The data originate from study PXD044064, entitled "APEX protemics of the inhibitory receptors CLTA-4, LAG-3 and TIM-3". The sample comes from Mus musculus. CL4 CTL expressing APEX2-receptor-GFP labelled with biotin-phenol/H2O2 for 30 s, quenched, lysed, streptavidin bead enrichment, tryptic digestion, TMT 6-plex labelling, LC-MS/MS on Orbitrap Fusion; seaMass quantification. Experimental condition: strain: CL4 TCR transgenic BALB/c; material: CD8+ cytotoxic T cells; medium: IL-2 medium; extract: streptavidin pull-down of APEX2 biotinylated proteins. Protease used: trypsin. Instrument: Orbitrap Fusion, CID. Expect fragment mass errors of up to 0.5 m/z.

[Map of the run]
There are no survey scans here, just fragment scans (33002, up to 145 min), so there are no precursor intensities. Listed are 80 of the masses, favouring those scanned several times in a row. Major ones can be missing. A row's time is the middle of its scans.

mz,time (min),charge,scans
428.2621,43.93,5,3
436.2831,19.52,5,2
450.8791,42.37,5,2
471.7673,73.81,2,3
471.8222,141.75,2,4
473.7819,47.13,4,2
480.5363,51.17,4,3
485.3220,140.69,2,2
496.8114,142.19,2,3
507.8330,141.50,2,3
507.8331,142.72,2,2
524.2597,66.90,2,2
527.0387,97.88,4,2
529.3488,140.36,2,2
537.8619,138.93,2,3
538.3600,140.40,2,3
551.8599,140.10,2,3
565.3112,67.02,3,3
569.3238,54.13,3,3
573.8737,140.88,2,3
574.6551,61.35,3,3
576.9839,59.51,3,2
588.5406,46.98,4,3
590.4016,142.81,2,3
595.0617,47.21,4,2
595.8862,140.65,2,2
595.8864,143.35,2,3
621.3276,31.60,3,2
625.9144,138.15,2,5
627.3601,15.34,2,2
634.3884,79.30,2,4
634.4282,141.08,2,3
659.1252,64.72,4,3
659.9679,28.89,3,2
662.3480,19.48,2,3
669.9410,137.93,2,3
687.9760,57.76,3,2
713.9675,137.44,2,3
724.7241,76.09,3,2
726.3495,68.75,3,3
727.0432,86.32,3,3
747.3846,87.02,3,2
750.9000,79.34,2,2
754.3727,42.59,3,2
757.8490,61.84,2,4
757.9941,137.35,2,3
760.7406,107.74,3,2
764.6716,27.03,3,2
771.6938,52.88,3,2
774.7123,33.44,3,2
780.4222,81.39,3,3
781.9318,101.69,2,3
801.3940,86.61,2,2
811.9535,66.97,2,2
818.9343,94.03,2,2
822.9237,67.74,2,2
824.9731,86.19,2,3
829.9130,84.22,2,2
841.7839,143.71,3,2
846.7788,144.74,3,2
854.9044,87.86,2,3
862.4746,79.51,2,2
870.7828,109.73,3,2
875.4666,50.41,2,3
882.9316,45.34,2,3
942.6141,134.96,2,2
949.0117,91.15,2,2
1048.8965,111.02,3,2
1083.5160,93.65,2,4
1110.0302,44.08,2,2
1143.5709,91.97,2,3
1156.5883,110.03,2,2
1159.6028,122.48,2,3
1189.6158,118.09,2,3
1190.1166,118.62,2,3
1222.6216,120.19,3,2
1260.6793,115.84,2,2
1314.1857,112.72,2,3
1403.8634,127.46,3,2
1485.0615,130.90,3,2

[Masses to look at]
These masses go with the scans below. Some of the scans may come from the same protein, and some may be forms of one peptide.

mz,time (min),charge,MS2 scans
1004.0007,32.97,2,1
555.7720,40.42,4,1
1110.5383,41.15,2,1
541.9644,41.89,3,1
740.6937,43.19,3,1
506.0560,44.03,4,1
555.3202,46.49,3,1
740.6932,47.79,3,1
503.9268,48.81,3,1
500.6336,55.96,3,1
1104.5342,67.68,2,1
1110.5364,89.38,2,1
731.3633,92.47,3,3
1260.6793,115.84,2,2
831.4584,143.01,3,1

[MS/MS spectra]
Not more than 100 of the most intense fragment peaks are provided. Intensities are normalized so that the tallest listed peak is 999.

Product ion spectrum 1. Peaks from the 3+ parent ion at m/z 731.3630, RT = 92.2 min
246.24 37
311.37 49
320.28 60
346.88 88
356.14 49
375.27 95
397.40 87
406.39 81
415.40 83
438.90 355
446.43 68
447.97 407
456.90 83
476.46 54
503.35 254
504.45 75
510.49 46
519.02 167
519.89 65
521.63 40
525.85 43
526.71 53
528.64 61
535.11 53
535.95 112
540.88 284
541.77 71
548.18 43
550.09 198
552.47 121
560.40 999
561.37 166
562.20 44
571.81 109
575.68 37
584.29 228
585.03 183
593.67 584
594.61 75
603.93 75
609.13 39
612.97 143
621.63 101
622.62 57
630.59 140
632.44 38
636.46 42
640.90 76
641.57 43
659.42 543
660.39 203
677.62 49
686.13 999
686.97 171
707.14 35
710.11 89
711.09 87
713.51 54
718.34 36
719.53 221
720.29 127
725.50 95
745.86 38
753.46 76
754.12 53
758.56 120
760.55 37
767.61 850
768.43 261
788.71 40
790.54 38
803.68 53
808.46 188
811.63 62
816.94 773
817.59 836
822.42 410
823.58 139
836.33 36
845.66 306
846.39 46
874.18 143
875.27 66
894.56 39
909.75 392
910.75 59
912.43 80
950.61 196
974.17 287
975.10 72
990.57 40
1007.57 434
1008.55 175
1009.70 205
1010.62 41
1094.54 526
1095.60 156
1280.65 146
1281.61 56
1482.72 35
Peak assignments:
y2 +AR: 246.24
y3 +E: 375.27
y4 +A: 446.43
y5 +G: 503.35
y6 +G: 560.40
y7 +V: 659.42
y8 +Y: 822.42
y9 +Q: 950.61
y10 +G: 1007.57
y11 +S: 1094.54
y12 +W: 1280.65
y12^2+: 640.90
y14 +TT: 1482.72
b2 +(tmt)-NA: 415.40
b3 +H: 552.47
b4^2+ +S: 320.28
b6 +AT: 811.63
b6^2+: 406.39
b7 +T: 912.43
b7^2+: 456.90
b8^2+ +W: 550.09
b11^2+ +SGQ: 686.13
b12^2+ +Y: 767.61
b13^2+ +V: 816.94
b14^2+ +G: 845.66
b15^2+ +G: 874.18
b16^2+ +A: 909.75
b17^2+ +E: 974.17
b18^2+ +A: 1009.70
b7-H2O: 894.56
b9-H2O^2+: 584.29
b10-H2O^2+: 612.97
b12-H2O^2+: 758.56
b2-H2O or b6-H2O^2+: 397.40
b9^2+ or y17^3+: 593.67
precursor-H2O^3+: 725.50
y6 13C: 561.37
y7 13C: 660.39
y8 13C: 823.58
y10 13C: 1008.55
y11 13C: 1095.60
y12 13C: 1281.61
Top candidate: (tmt)-NAHSATTWSGQYVGGAEAR (confidence 0.99)
Source protein: Streptavidin (P22629, Streptomyces avidinii), a common contaminant

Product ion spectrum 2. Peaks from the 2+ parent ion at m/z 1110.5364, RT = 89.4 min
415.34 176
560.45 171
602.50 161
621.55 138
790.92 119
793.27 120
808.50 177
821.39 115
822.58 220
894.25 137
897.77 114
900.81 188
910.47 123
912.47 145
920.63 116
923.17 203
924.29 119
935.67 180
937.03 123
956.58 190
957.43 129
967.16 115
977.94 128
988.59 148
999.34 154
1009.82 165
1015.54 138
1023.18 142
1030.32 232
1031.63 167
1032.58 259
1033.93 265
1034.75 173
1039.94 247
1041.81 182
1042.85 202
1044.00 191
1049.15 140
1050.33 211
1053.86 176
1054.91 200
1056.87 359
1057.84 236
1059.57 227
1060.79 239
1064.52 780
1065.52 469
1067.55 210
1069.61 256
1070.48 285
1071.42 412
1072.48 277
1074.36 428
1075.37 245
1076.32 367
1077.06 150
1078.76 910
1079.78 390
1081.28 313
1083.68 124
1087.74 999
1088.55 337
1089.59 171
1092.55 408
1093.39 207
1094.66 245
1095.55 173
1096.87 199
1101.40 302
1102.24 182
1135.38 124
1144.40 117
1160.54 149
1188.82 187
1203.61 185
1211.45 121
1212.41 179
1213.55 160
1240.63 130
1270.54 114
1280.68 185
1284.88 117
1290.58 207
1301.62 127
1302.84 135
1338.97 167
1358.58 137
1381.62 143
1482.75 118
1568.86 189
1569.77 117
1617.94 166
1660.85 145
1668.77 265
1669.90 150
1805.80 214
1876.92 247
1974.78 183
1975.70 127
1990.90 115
Peak assignments: none
Top candidate: unidentified

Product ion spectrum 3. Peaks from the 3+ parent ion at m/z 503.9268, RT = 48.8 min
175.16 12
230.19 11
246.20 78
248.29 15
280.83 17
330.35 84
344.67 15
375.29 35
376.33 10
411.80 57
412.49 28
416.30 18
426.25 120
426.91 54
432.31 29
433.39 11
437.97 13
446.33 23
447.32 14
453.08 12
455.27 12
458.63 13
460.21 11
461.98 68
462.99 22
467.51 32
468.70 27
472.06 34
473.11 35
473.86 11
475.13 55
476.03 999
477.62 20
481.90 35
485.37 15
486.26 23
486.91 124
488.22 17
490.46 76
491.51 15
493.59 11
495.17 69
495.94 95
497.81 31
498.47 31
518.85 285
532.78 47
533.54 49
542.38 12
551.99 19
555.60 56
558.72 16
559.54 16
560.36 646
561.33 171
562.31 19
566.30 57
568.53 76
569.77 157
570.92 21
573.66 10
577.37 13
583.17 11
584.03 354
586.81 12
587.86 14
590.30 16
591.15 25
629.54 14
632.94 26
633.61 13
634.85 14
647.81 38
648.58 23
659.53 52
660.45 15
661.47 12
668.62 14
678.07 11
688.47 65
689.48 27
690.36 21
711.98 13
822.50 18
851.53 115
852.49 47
Relative to scan 1, this peptide measures about 682.31 Da lighter. Shared peaks include scan 1's y2, y3 and y4. Shifted by that mass, divided by the ion's charge: scan 1's b12^2+ to 426.25 (b5^2+ here), b17^2+ to 632.94 (b10^2+ here).
Peak assignments:
y2 +AR: 246.20
y3 +E: 375.29
y4 +A: 446.33
y7^2+ +VGG: 330.35
y8^2+ +Y: 411.80
b4: 688.47
b5 +Y: 851.53
b5^2+: 426.25
b10^2+: 632.94
b6^2+ or y9^2+: 476.03
y6 or b3: 560.36
y3 13C: 376.33
b4 13C: 689.48
b5 13C: 852.49
Top candidate: (tmt)-WSGQYVGGAEAR (confidence 0.99)
Source protein: Streptavidin (P22629, Streptomyces avidinii), a common contaminant

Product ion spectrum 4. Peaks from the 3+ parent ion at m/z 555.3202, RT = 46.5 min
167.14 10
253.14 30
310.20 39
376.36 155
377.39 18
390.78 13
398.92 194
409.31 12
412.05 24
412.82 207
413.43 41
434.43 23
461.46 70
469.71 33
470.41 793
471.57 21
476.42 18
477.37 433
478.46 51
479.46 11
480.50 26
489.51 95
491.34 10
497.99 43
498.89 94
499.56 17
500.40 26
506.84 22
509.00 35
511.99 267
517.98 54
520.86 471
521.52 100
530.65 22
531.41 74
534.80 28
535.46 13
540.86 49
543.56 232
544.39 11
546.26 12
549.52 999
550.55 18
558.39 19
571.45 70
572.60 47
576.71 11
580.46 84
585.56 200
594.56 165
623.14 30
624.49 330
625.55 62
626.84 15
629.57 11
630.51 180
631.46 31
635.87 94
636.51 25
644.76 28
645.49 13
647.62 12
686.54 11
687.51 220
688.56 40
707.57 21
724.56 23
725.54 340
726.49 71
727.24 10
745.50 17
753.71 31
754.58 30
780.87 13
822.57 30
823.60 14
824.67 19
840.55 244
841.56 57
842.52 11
Peak assignments:
y1 +K(tmt): 376.36
y2 +T: 477.37
y3 +F: 624.49
y4 +T: 725.54
y5 +D: 840.55
y6^2+ +H: 489.51
y7^2+ +G: 517.98
b3 +(tmt)-STL: 531.41
b4 +V: 630.51
b5 +G: 687.51
b6^2+ +H: 412.82
b7^2+ +D: 470.41
b8^2+ +T: 520.86
b9^2+ +F: 594.56
y4-H2O: 707.57
y5-H2O: 822.57
b8-H2O^2+: 511.99
b9-H2O^2+: 585.56
b10-H2O^2+: 635.87
precursor-H2O^3+: 549.52
y1 13C: 377.39
y2 13C: 478.46
y3 13C: 625.55
b4 13C: 631.46
b5 13C: 688.56
y4 13C: 726.49
y5-H2O 13C: 823.60
y5 13C: 841.56
Top candidate: (tmt)-STLVGHDTFTK(tmt) (confidence 0.99)
Source protein: Streptavidin (P22629, Streptomyces avidinii), a common contaminant

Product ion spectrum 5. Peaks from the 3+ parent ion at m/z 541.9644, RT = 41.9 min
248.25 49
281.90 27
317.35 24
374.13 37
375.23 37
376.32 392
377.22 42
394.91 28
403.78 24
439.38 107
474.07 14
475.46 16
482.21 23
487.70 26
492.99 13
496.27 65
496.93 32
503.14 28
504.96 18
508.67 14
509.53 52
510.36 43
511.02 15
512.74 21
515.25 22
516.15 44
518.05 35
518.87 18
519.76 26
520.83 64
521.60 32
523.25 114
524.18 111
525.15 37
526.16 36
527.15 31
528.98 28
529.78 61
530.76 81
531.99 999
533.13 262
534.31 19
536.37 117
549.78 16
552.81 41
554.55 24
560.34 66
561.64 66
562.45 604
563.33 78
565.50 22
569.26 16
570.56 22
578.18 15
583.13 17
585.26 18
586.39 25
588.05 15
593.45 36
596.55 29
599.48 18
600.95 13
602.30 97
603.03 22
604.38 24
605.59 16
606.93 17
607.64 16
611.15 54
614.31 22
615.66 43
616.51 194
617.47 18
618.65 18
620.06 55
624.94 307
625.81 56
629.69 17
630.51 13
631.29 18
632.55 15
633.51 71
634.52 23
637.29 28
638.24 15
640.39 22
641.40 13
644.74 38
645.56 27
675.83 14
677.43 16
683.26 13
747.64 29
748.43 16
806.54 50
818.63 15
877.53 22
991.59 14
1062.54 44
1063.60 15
Peak assignments:
y1 +K(tmt): 376.32
y2 +W: 562.45
y3 +A: 633.51
y4 +N: 747.64
b6: 806.54
b7 +A: 877.53
b7^2+: 439.38
b9 +NA: 1062.54
b9^2+: 531.99
b10^2+ +W: 624.94
b9-H2O^2+ or b9-NH3^2+: 523.25
precursor-H2O^3+: 536.37
y1 13C: 377.22
y2 13C: 563.33
y3 13C: 634.52
b9 13C: 1063.60
Top candidate: (tmt)-TSGTTEANAWK(tmt) (confidence 0.99)
Source protein: Streptavidin (P22629, Streptomyces avidinii), a common contaminant

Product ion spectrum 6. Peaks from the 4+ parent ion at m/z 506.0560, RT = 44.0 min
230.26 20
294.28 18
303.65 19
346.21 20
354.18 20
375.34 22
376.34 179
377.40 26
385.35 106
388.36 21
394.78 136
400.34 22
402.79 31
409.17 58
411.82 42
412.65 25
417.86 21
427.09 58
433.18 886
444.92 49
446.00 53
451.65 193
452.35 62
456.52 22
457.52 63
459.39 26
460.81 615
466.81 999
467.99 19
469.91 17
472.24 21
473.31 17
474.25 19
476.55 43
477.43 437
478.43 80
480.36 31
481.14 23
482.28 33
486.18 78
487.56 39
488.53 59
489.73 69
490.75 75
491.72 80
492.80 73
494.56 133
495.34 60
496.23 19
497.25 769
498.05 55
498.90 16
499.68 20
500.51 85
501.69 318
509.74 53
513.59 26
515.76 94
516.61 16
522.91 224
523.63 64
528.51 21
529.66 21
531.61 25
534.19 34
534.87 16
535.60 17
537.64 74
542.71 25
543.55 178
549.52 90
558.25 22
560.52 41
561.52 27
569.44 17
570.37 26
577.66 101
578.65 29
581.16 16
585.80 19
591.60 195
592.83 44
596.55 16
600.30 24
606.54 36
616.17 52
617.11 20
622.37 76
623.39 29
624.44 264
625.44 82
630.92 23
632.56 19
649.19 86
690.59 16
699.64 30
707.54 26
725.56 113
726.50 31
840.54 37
Relative to scan 4, this peptide measures about 357.26 Da heavier. The peaks in common include that scan's y1, y2, y3, y4 and y5. Moved by the same mass, divided by the ion's charge: scan 4's b6^2+ to 591.60 (b7^2+ here), b7^2+ to 649.19 (b8^2+ here).
Peak assignments:
y1 +K(tmt): 376.34
y2 +T: 477.43
y3 +F: 624.44
y4 +T: 725.56
y5 +D: 840.54
b5^2+: 494.56
b6^2+ +G: 522.91
b7^2+ +H: 591.60
b7^3+: 394.78
b8^2+ +D: 649.19
b8^3+: 433.18
b9^3+ +T: 466.81
b10^3+ +F: 515.76
b11^3+ +T: 549.52
precursor-H2O^4+: 501.69
y1 13C: 377.40
y2 13C: 478.43
y3 13C: 625.44
y4 13C: 726.50
Top candidate: (tmt)-K(tmt)STLVGHDTFTK(tmt) (confidence 0.99)
Source protein: Streptavidin (P22629, Streptomyces avidinii), a common contaminant

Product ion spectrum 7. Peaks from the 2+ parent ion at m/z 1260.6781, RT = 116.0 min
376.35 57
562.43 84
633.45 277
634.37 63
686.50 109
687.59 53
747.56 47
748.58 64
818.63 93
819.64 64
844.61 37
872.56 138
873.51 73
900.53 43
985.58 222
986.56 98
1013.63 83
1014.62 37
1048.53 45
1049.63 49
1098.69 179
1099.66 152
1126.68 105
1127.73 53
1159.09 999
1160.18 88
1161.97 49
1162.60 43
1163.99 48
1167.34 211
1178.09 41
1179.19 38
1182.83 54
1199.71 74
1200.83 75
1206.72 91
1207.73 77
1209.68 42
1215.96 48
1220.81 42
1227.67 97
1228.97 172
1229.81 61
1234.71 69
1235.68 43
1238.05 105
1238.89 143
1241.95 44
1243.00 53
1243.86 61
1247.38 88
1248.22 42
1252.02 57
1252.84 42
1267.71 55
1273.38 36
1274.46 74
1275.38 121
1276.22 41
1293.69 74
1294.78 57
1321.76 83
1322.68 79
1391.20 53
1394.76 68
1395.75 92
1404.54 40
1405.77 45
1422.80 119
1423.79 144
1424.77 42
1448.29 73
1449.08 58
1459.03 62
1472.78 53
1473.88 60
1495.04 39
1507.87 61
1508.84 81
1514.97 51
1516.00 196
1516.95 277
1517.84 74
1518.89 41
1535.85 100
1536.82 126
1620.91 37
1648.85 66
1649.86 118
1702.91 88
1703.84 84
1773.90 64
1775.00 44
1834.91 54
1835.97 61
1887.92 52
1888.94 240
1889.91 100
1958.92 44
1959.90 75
Relative to scan 5, the neutral mass is about 896.47 Da heavier. Recurring here: scan 5's y1, y2, y3 and y4. Shifted by that mass: scan 5's b6 to 1702.91 (b13 here), b7 to 1773.90 (b14 here), b9 to 1958.92 (b16 here).
Peak assignments:
y1 +K(tmt): 376.35
y2 +W: 562.43
y3 +A: 633.45
y4 +N: 747.56
y5 +A: 818.63
y7 +TE: 1048.53
y9 +GT: 1206.72
y10 +S: 1293.69
y11 +T(fo): 1422.80
y12 +L: 1535.85
y13 +L: 1648.85
y14 +W: 1834.91
b4: 686.50
b5 +W: 872.56
b6 +L: 985.58
b7 +L: 1098.69
b8 +T(fo): 1227.67
b11 +SGT: 1472.78
b13 +TE: 1702.91
b14 +A: 1773.90
b15 +N: 1887.92
b16 +A: 1958.92
y11-NH3: 1405.77
b8-H2O: 1209.68
a5: 844.61
a8: 1199.71
y3 13C: 634.37
b4 13C: 687.59
y5 13C: 819.64
b5 13C: 873.51
b6 13C: 986.56
b7 13C: 1099.66
y9 13C: 1207.73
y10 13C: 1294.78
b11 13C: 1473.88
b13 13C: 1703.84
b14 13C: 1775.00
y14 13C: 1835.97
Top candidate: (tmt)-INTQWLLT(fo)SGTTEANAWK(tmt) (confidence 0.55) or (tmt)-INTQWLLTSGT(fo)TEANAWK(tmt) (confidence 0.20) or (tmt)-INTQWLLTS(fo)GTTEANAWK(tmt) (confidence 0.10)
Localization is not certain.
Source protein: Streptavidin (P22629, Streptomyces avidinii), a common contaminant

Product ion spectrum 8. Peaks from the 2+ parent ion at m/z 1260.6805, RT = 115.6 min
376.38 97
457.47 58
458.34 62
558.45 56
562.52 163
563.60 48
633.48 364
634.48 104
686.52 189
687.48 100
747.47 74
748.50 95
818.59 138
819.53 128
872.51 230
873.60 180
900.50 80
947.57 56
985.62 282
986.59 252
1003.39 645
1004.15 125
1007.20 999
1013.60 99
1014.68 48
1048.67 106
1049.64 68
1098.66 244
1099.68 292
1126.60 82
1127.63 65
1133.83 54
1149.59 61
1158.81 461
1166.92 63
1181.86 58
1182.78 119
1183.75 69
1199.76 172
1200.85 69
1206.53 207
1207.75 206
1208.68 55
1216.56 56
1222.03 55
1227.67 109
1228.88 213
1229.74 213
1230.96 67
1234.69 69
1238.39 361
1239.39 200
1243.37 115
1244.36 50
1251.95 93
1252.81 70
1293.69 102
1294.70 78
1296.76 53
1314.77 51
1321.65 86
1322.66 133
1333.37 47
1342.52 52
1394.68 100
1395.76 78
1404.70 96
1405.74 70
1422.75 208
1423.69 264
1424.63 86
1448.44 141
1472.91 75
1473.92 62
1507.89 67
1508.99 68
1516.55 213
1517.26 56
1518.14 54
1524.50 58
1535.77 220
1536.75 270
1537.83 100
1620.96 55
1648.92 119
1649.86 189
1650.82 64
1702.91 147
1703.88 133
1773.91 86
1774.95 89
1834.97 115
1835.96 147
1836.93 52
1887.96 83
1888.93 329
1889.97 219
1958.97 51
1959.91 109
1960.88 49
Compared with scan 5, the neutral mass is about 896.48 Da heavier. The peaks in common include that scan's y1, y2, y3 and y4. Moved by the same mass: scan 5's b6 to 1702.91 (b13 here), b7 to 1773.91 (b14 here), b9 to 1958.97 (b16 here).
Peak assignments:
y1 +K(tmt): 376.38
y2 +W: 562.52
y3 +A: 633.48
y4 +N: 747.47
y5 +A: 818.59
y6 +E: 947.57
y7 +T: 1048.67
y8 +T: 1149.59
y9 +G: 1206.53
y10 +S(fo): 1321.65
y11 +T: 1422.75
y12 +L: 1535.77
y13 +L: 1648.92
y14 +W: 1834.97
b2 +(tmt)-IN: 457.47
b3 +T: 558.45
b4 +Q: 686.52
b5 +W: 872.51
b6 +L: 985.62
b7 +L: 1098.66
b8 +T: 1199.76
b9 +S(fo): 1314.77
b11 +GT: 1472.91
b13 +TE: 1702.91
b14 +A: 1773.91
b15 +N: 1887.96
b16 +A: 1958.97
y11-H2O: 1404.70
b8-H2O: 1181.86
b8-NH3: 1182.78
b9-H2O: 1296.76
precursor-H2O^2+: 1251.95
y2 13C: 563.60
y3 13C: 634.48
b4 13C: 687.48
y7 13C: 1049.64
b8-NH3 13C: 1183.75
b8 13C: 1200.85
b11 13C: 1473.92
b13 13C: 1703.88
b14 13C: 1774.95
y14 13C: 1835.96
Top candidate: (tmt)-INTQWLLTS(fo)GTTEANAWK(tmt) (confidence 0.80) or (tmt)-INTQWLLT(fo)SGTTEANAWK(tmt) (confidence 0.10)
Localization is not certain.
Source protein: Streptavidin (P22629, Streptomyces avidinii), a common contaminant

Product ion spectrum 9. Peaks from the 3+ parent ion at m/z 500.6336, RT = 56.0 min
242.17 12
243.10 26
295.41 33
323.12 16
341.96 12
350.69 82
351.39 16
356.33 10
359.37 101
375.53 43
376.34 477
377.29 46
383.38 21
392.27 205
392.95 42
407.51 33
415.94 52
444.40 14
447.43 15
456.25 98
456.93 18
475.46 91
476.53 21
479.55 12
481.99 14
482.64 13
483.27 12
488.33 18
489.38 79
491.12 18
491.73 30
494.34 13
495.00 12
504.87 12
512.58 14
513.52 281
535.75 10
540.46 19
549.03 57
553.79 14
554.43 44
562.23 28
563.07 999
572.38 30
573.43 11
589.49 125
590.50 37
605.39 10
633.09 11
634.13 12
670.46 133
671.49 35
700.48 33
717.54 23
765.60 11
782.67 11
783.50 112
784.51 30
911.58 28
Peak assignments:
y1 +K(tmt): 376.34
y2 +V: 475.46
y3 +N: 589.49
y3^2+: 295.41
b4: 572.38
b7 +PLE: 911.58
b9^2+ +NV: 563.07
y1-NH3: 359.37
y4-H2O: 700.48
y7^2+ or b8^2+: 513.52
y1 13C: 377.29
y2 13C: 476.53
b4 13C: 573.43
y3 13C: 590.50
Top candidate: (tmt)-TGSPPLENVK(tmt) (confidence 0.90)
Source protein: (E2-independent) E3 ubiquitin-conjugating enzyme FATS (D7Ertd443e, D2J0Y4)

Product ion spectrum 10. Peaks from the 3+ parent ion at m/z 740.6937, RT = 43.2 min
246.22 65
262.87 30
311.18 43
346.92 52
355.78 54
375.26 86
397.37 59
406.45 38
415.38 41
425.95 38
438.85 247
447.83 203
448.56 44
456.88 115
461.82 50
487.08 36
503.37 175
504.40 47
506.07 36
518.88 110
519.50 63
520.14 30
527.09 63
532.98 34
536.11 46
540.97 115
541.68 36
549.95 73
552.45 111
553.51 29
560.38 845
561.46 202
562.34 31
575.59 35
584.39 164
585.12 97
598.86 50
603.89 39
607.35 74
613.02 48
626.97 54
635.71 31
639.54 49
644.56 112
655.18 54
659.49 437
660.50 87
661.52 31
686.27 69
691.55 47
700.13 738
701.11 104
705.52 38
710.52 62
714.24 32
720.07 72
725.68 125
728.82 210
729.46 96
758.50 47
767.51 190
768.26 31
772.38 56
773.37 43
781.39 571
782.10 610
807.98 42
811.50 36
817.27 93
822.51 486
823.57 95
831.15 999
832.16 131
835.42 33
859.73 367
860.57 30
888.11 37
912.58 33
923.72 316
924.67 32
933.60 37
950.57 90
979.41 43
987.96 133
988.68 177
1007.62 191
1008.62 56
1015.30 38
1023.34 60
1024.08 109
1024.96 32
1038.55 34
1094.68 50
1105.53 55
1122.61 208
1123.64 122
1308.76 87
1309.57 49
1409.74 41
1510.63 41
Against scan 1, the neutral mass is about 27.99 Da heavier. Recurring here: scan 1's y2, y3, y5, y6, y7, y8, y9 and y10. Shifted by that mass, divided by the ion's charge: scan 1's b11^2+ to 700.13, b12^2+ to 781.39, b13^2+ to 831.15, b14^2+ to 859.73, b15^2+ to 888.11.
Peak assignments:
y2 +AR: 246.22
y3 +E: 375.26
y5 +GA: 503.37
y6 +G: 560.38
y7 +V: 659.49
y8 +Y: 822.51
y9 +Q: 950.57
y10 +G: 1007.62
y11 +S(fo): 1122.61
y12 +W: 1308.76
y13 +T: 1409.74
y13^2+: 705.52
b2 +(tmt)-NA: 415.38
b3 +H: 552.45
b4 +S: 639.54
b5 +A: 710.52
b5^2+: 355.78
b6 +T: 811.50
b7 +T: 912.58
b7^2+: 456.88
b8^2+ +W: 549.95
b9^2+ +S(fo): 607.35
b11^2+ +GQ: 700.13
b12^2+ +Y: 781.39
b13^2+ +V: 831.15
b14^2+ +G: 859.73
b15^2+ +G: 888.11
b16^2+ +A: 923.72
b17^2+ +E: 987.96
b2-H2O: 397.37
b3 13C: 553.51
y6 13C: 561.46
y7 13C: 660.50
y8 13C: 823.57
y10 13C: 1008.62
y11 13C: 1123.64
y12 13C: 1309.57
Top candidate: (tmt)-NAHSATTWS(fo)GQYVGGAEAR (confidence 0.90)
Source protein: Streptavidin (P22629, Streptomyces avidinii), a common contaminant

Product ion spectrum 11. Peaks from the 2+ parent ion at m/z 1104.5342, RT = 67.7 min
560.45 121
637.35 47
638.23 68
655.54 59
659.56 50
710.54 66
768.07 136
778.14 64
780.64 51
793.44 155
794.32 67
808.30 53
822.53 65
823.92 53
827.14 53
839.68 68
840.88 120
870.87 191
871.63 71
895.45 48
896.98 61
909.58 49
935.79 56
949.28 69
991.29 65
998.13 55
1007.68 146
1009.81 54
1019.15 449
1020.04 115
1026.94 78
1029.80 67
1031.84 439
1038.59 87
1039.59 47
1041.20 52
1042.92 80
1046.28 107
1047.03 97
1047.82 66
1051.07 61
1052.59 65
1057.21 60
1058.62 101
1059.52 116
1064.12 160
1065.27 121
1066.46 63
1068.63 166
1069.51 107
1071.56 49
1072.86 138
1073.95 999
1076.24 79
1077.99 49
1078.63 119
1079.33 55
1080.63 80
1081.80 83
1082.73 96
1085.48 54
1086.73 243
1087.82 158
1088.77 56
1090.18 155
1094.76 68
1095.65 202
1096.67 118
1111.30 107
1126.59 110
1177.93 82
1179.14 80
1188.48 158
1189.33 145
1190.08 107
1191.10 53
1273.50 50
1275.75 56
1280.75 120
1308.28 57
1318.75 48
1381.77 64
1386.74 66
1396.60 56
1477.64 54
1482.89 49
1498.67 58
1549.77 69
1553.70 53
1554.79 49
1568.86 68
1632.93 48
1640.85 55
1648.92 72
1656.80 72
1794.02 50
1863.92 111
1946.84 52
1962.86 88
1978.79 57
Relative to scan 1, this peptide measures about 15.99 Da heavier. The peaks in common include that scan's y6, y7, y8, y10, y11, y12 and y14.
Peak assignments:
y6: 560.45
y7 +V: 659.56
y8 +Y: 822.53
y10 +GQ: 1007.68
y11 +S: 1094.76
y12 +W: 1280.75
y13 +T: 1381.77
y14 +T: 1482.89
y16 +SA: 1640.85
y17 +H(ox): 1794.02
b4: 655.54
b11: 1386.74
b12 +Y: 1549.77
b13 +V: 1648.92
b17: 1962.86
b4-H2O: 637.35
a8: 1086.73
precursor-H2O^2+: 1095.65
Top candidate: (tmt)-NAH(ox)SATTWSGQYVGGAEAR (confidence 0.60) or (tmt)-NAHSATTW(ox)SGQYVGGAEAR (confidence 0.10)
Localization is not certain.
Source protein: Streptavidin (P22629, Streptomyces avidinii), a common contaminant, if the peptide is right

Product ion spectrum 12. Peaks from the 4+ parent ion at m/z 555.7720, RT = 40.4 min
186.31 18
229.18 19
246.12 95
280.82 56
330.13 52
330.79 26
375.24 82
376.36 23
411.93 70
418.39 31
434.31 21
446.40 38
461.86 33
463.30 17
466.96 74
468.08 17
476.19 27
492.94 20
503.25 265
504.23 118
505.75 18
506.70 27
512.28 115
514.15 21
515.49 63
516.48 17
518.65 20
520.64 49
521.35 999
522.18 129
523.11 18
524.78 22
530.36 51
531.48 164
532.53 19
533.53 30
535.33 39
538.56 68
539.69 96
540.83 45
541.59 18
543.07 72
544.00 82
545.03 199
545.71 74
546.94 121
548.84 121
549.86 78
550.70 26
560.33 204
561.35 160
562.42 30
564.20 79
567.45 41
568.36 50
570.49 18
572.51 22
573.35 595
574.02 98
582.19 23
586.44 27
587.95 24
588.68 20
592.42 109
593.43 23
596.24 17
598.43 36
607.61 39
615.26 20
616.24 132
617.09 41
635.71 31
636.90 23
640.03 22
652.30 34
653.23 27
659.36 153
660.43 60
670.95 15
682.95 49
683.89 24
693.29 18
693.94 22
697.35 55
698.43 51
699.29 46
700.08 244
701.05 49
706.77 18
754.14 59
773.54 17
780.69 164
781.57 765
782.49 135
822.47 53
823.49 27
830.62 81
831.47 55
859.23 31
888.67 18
Same neutral mass as scan 10, in a different charge state, but 3 min earlier. The peaks in common include scan 10's b11^2+, b12^2+, y2, y3, y5, y6, y7 and y8.
Peak assignments:
y2 +AR: 246.12
y3 +E: 375.24
y5 +GA: 503.25
y6 +G: 560.33
y7 +V: 659.36
y8 +Y: 822.47
b11^2+: 700.08
b12^2+ +Y: 781.57
b3-NH3: 535.33
y3 13C: 376.36
y7 13C: 660.43
y8 13C: 823.49
Top candidate: (tmt)-NAHSATTWS(fo)GQYVGGAEAR (confidence 0.55) or (tmt)-NAHSAT(fo)TWSGQYVGGAEAR (confidence 0.15) or (tmt)-NAHSATT(fo)WSGQYVGGAEAR (confidence 0.15) or (tmt)-NAHS(fo)ATTWSGQYVGGAEAR (confidence 0.05)
Localization is not certain.
Source protein: Streptavidin (P22629, Streptomyces avidinii), a common contaminant

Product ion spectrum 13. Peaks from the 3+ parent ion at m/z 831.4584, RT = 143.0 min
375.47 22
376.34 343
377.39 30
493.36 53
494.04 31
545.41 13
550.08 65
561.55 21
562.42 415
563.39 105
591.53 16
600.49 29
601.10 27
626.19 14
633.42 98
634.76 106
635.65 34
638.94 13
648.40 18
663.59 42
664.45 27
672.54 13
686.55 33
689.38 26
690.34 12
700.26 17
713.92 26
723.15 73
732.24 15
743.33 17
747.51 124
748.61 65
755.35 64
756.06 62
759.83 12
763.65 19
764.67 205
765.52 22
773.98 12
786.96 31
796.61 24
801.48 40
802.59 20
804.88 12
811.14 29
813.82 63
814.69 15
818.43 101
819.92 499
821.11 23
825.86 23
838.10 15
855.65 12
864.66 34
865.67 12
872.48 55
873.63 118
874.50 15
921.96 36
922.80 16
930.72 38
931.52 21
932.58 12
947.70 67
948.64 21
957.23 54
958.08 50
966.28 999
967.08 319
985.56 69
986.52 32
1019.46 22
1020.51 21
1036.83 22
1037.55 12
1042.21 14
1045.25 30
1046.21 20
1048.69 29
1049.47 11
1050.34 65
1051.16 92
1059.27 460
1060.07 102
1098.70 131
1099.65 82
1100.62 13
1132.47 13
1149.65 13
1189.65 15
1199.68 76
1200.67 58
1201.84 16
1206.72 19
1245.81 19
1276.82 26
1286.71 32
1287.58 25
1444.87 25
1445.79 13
Against scan 5, the neutral mass is about 868.48 Da heavier. Recurring here: that scan's y1, y2, y3 and y4. Moved by the same mass, divided by the ion's charge: that scan's b7^2+ to 873.63 (b14^2+ here), b9^2+ to 966.28 (b16^2+ here), b10^2+ to 1059.27 (b17^2+ here).
Peak assignments:
y1 +K(tmt): 376.34
y2 +W: 562.42
y3 +A: 633.42
y4 +N: 747.51
y5 +A: 818.43
y6 +E: 947.70
y7 +T: 1048.69
y9 +GT: 1206.72
y13^2+: 811.14
b4: 686.55
b5 +W: 872.48
b6 +L: 985.56
b7 +L: 1098.70
b8 +T: 1199.68
b9 +S: 1286.71
b11 +GT: 1444.87
b11^2+: 723.15
b14^2+ +TEA: 873.63
b16^2+ +NA: 966.28
b17^2+ +W: 1059.27
y5-NH3: 801.48
b9-H2O^2+: 634.76
b11-H2O^2+: 713.92
b12-H2O^2+: 764.67
y1 13C: 377.39
y2 13C: 563.39
y4 13C: 748.61
y5-NH3 13C: 802.59
y6 13C: 948.64
b6 13C: 986.52
b7 13C: 1099.65
b8 13C: 1200.67
b9 13C: 1287.58
b11 13C: 1445.79
Top candidate: (tmt)-INTQWLLTSGTTEANAWK(tmt) (confidence 0.99)
Source protein: Streptavidin (P22629, Streptomyces avidinii), a common contaminant

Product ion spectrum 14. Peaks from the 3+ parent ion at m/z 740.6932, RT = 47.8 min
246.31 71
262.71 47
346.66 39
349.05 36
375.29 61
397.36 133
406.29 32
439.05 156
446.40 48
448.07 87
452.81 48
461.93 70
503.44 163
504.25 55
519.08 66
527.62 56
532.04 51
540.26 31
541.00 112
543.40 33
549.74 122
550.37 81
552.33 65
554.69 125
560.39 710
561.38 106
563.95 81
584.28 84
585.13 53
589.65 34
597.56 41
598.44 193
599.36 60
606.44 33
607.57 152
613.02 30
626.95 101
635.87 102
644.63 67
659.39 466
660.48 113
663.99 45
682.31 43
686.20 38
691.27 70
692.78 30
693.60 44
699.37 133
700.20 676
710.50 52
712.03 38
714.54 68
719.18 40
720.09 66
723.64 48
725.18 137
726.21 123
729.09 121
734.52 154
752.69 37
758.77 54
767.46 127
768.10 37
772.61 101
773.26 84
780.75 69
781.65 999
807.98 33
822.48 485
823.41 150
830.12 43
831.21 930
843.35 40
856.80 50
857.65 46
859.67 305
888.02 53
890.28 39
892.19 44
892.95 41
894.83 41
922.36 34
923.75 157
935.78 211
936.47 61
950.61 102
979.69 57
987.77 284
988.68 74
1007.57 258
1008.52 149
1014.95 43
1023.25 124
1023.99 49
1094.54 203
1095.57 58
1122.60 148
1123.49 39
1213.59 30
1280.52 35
Peak assignments:
y2 +AR: 246.31
y3 +E: 375.29
y4 +A: 446.40
y5 +G: 503.44
y6 +G: 560.39
y7 +V: 659.39
y8 +Y: 822.48
y9 +Q: 950.61
y10 +G: 1007.57
y11 +S: 1094.54
b3 +(tmt)-NAH: 552.33
b5 +SA: 710.50
b6^2+ +T: 406.29
b8^2+ +T(fo)W: 563.95
b9 +S: 1213.59
b9^2+: 607.57
b10^2+ +G: 635.87
b11^2+ +Q: 700.20
b12^2+ +Y: 781.65
b13^2+ +V: 831.21
b14^2+ +G: 859.67
b15^2+ +G: 888.02
b16^2+ +A: 923.75
b9-H2O^2+: 598.44
b10-H2O^2+: 626.95
b12-H2O^2+: 772.61
b2-H2O or b6-H2O^2+: 397.36
y6 13C: 561.38
y7 13C: 660.48
y8 13C: 823.41
y10 13C: 1008.52
y11 13C: 1095.57
Top candidate: (tmt)-NAHSATT(fo)WSGQYVGGAEAR (confidence 0.35) or (tmt)-NAHSAT(fo)TWSGQYVGGAEAR (confidence 0.25) or (tmt)-NAHSATTWS(fo)GQYVGGAEAR (confidence 0.20)
Localization is not certain.
Source protein: Streptavidin (P22629, Streptomyces avidinii), a common contaminant

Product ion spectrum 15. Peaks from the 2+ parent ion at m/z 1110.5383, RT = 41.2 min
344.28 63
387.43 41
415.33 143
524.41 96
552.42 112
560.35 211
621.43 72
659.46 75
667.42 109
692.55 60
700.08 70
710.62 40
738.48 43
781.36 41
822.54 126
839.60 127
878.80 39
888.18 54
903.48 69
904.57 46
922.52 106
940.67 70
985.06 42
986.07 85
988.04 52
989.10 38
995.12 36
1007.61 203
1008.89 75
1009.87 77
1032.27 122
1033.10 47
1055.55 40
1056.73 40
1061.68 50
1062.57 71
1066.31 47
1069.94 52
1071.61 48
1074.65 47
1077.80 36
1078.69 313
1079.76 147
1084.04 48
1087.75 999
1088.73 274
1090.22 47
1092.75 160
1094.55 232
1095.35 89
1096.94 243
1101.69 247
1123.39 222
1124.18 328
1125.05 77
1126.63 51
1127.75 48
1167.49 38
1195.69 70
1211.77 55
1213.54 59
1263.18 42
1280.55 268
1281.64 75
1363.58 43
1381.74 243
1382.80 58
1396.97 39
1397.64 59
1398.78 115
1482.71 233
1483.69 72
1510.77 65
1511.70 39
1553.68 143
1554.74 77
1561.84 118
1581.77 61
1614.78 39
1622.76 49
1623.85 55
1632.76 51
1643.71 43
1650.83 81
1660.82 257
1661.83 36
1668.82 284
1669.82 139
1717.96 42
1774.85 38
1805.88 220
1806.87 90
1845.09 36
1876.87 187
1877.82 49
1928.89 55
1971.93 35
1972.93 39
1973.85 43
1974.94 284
Same neutral mass as scan 10, in a different charge state, but 2 min earlier. A modification may sit on another residue here, which would move the fragments between the two sites. Shared peaks include scan 10's b2, b3, y6, y7 and y10.
Peak assignments:
y6: 560.35
y7 +V: 659.46
y10 +GQY: 1007.61
y11 +S: 1094.55
y12 +W: 1280.55
y13 +T: 1381.74
y14 +T: 1482.71
y15 +A: 1553.68
y16 +S(fo): 1668.82
y17 +H: 1805.88
y17^2+: 903.48
y18 +A: 1876.87
b1 +(tmt)-N: 344.28
b2 +A: 415.33
b3 +H: 552.42
b4 +S(fo): 667.42
b5 +A: 738.48
b6 +T: 839.60
b7 +T: 940.67
b8 +W: 1126.63
b9 +S: 1213.54
b11 +GQ: 1398.78
b12 +Y: 1561.84
b13 +V: 1660.82
b14 +G: 1717.96
b15 +G: 1774.85
b17 +AE: 1974.94
y16-H2O: 1650.83
b7-H2O: 922.52
b9-H2O: 1195.69
a2: 387.43
a3: 524.41
y8 or b6-NH3: 822.54
precursor-H2O^2+: 1101.69
y11 13C: 1095.35
y12 13C: 1281.64
y13 13C: 1382.80
y14 13C: 1483.69
y15 13C: 1554.74
b13 13C: 1661.83
y16 13C: 1669.82
y17 13C: 1806.87
y18 13C: 1877.82
Top candidate: (tmt)-NAHS(fo)ATTWSGQYVGGAEAR (confidence 0.50) or (tmt)-NAHSAT(fo)TWSGQYVGGAEAR (confidence 0.35)
Localization is not certain.
Source protein: Streptavidin (P22629, Streptomyces avidinii), a common contaminant

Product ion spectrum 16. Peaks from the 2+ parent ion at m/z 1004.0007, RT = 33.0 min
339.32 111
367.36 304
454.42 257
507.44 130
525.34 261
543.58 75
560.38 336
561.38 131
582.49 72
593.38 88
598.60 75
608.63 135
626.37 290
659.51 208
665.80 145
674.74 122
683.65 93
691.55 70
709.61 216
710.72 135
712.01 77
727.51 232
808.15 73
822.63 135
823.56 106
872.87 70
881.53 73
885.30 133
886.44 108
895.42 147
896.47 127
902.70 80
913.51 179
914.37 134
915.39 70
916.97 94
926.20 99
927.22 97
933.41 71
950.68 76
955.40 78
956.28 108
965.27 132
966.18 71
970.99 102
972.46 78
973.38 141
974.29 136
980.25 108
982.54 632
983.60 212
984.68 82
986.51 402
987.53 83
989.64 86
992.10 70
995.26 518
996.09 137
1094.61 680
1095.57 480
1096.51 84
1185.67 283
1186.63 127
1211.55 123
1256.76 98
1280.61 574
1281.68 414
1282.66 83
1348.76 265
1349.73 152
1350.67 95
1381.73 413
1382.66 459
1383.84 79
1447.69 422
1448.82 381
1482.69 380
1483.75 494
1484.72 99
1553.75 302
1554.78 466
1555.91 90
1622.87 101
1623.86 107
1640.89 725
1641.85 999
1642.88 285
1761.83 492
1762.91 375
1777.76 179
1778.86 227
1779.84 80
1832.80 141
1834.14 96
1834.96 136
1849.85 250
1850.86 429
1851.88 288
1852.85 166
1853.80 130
Compared with scan 1, this peptide measures about 185.08 Da lighter. Shared peaks include that scan's y6, y7, y9, y11, y12 and y14. Shifted by that mass, divided by the ion's charge: that scan's b3 to 367.36 (b1 here), b6 to 626.37 (b4 here), b7 to 727.51 (b5 here), b11^2+ to 593.38 (b9^2+ here), b17^2+ to 881.53 (b15^2+ here).
Peak assignments:
y6: 560.38
y7 +V: 659.51
y9 +QY: 950.68
y11 +SG: 1094.61
y12 +W: 1280.61
y13 +T: 1381.73
y13^2+: 691.55
y14 +T: 1482.69
y15 +A: 1553.75
y16 +S: 1640.89
b1 +(tmt)-H: 367.36
b2 +S: 454.42
b3 +A: 525.34
b4 +T: 626.37
b5 +T: 727.51
b6 +W: 913.51
b9 +SGQ: 1185.67
b9^2+: 593.38
b10 +Y: 1348.76
b11 +V: 1447.69
b15: 1761.83
b15^2+: 881.53
b16 +A: 1832.80
b16^2+: 916.97
y9-NH3: 933.41
b6-H2O: 895.42
b7-H2O: 982.54
a1: 339.32
a7: 972.46
precursor-H2O^2+: 995.26
y6 13C: 561.38
b6 13C: 914.37
b7-H2O 13C: 983.60
y11 13C: 1095.57
b9 13C: 1186.63
y12 13C: 1281.68
b10 13C: 1349.73
b11 13C: 1448.82
b15 13C: 1762.91
Top candidate: (tmt)-HSATTWSGQYVGGAEAR (confidence 0.99)
Source protein: Streptavidin (P22629, Streptomyces avidinii), a common contaminant

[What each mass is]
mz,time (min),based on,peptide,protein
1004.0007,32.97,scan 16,(tmt)-HSATTWSGQYVGGAEAR,"Streptavidin (P22629) of Streptomyces avidinii, a contaminant"
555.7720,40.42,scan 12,(tmt)-NAHSATTWS(fo)GQYVGGAEAR (site uncertain),"Streptavidin (P22629) of Streptomyces avidinii, a contaminant"
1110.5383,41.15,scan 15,(tmt)-NAHS(fo)ATTWSGQYVGGAEAR (site uncertain),"Streptavidin (P22629) of Streptomyces avidinii, a contaminant"
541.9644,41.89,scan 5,(tmt)-TSGTTEANAWK(tmt),"Streptavidin (P22629) of Streptomyces avidinii, a contaminant"
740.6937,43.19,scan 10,(tmt)-NAHSATTWS(fo)GQYVGGAEAR,"Streptavidin (P22629) of Streptomyces avidinii, a contaminant"
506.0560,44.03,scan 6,(tmt)-K(tmt)STLVGHDTFTK(tmt),"Streptavidin (P22629) of Streptomyces avidinii, a contaminant"
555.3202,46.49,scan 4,(tmt)-STLVGHDTFTK(tmt),"Streptavidin (P22629) of Streptomyces avidinii, a contaminant"
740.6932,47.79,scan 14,(tmt)-NAHSATT(fo)WSGQYVGGAEAR (site uncertain),"Streptavidin (P22629) of Streptomyces avidinii, a contaminant"
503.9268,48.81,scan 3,(tmt)-WSGQYVGGAEAR,"Streptavidin (P22629) of Streptomyces avidinii, a contaminant"
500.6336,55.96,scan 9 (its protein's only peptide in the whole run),(tmt)-TGSPPLENVK(tmt),D7Ertd443e (rests on one peptide)
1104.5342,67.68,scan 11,(tmt)-NAH(ox)SATTWSGQYVGGAEAR (uncertain),"Streptavidin (P22629) of Streptomyces avidinii, a contaminant, if the peptide is right"
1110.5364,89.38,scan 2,no label,-
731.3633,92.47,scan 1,(tmt)-NAHSATTWSGQYVGGAEAR,"Streptavidin (P22629) of Streptomyces avidinii, a contaminant"
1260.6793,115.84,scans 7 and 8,(tmt)-INTQWLLTS(fo)GTTEANAWK(tmt) (site uncertain),"Streptavidin (P22629) of Streptomyces avidinii, a contaminant"
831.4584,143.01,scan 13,(tmt)-INTQWLLTSGTTEANAWK(tmt),"Streptavidin (P22629) of Streptomyces avidinii, a contaminant"

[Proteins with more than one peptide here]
- Scans 1, 3, 4, 5, 6, 7, 8, 10, 12, 13, 14, 15 and 16: 7 peptides of Streptavidin (P22629, Streptomyces avidinii), a common contaminant. These scans cover residues 109-156 of its 183 residues. Scan 11 may belong here too.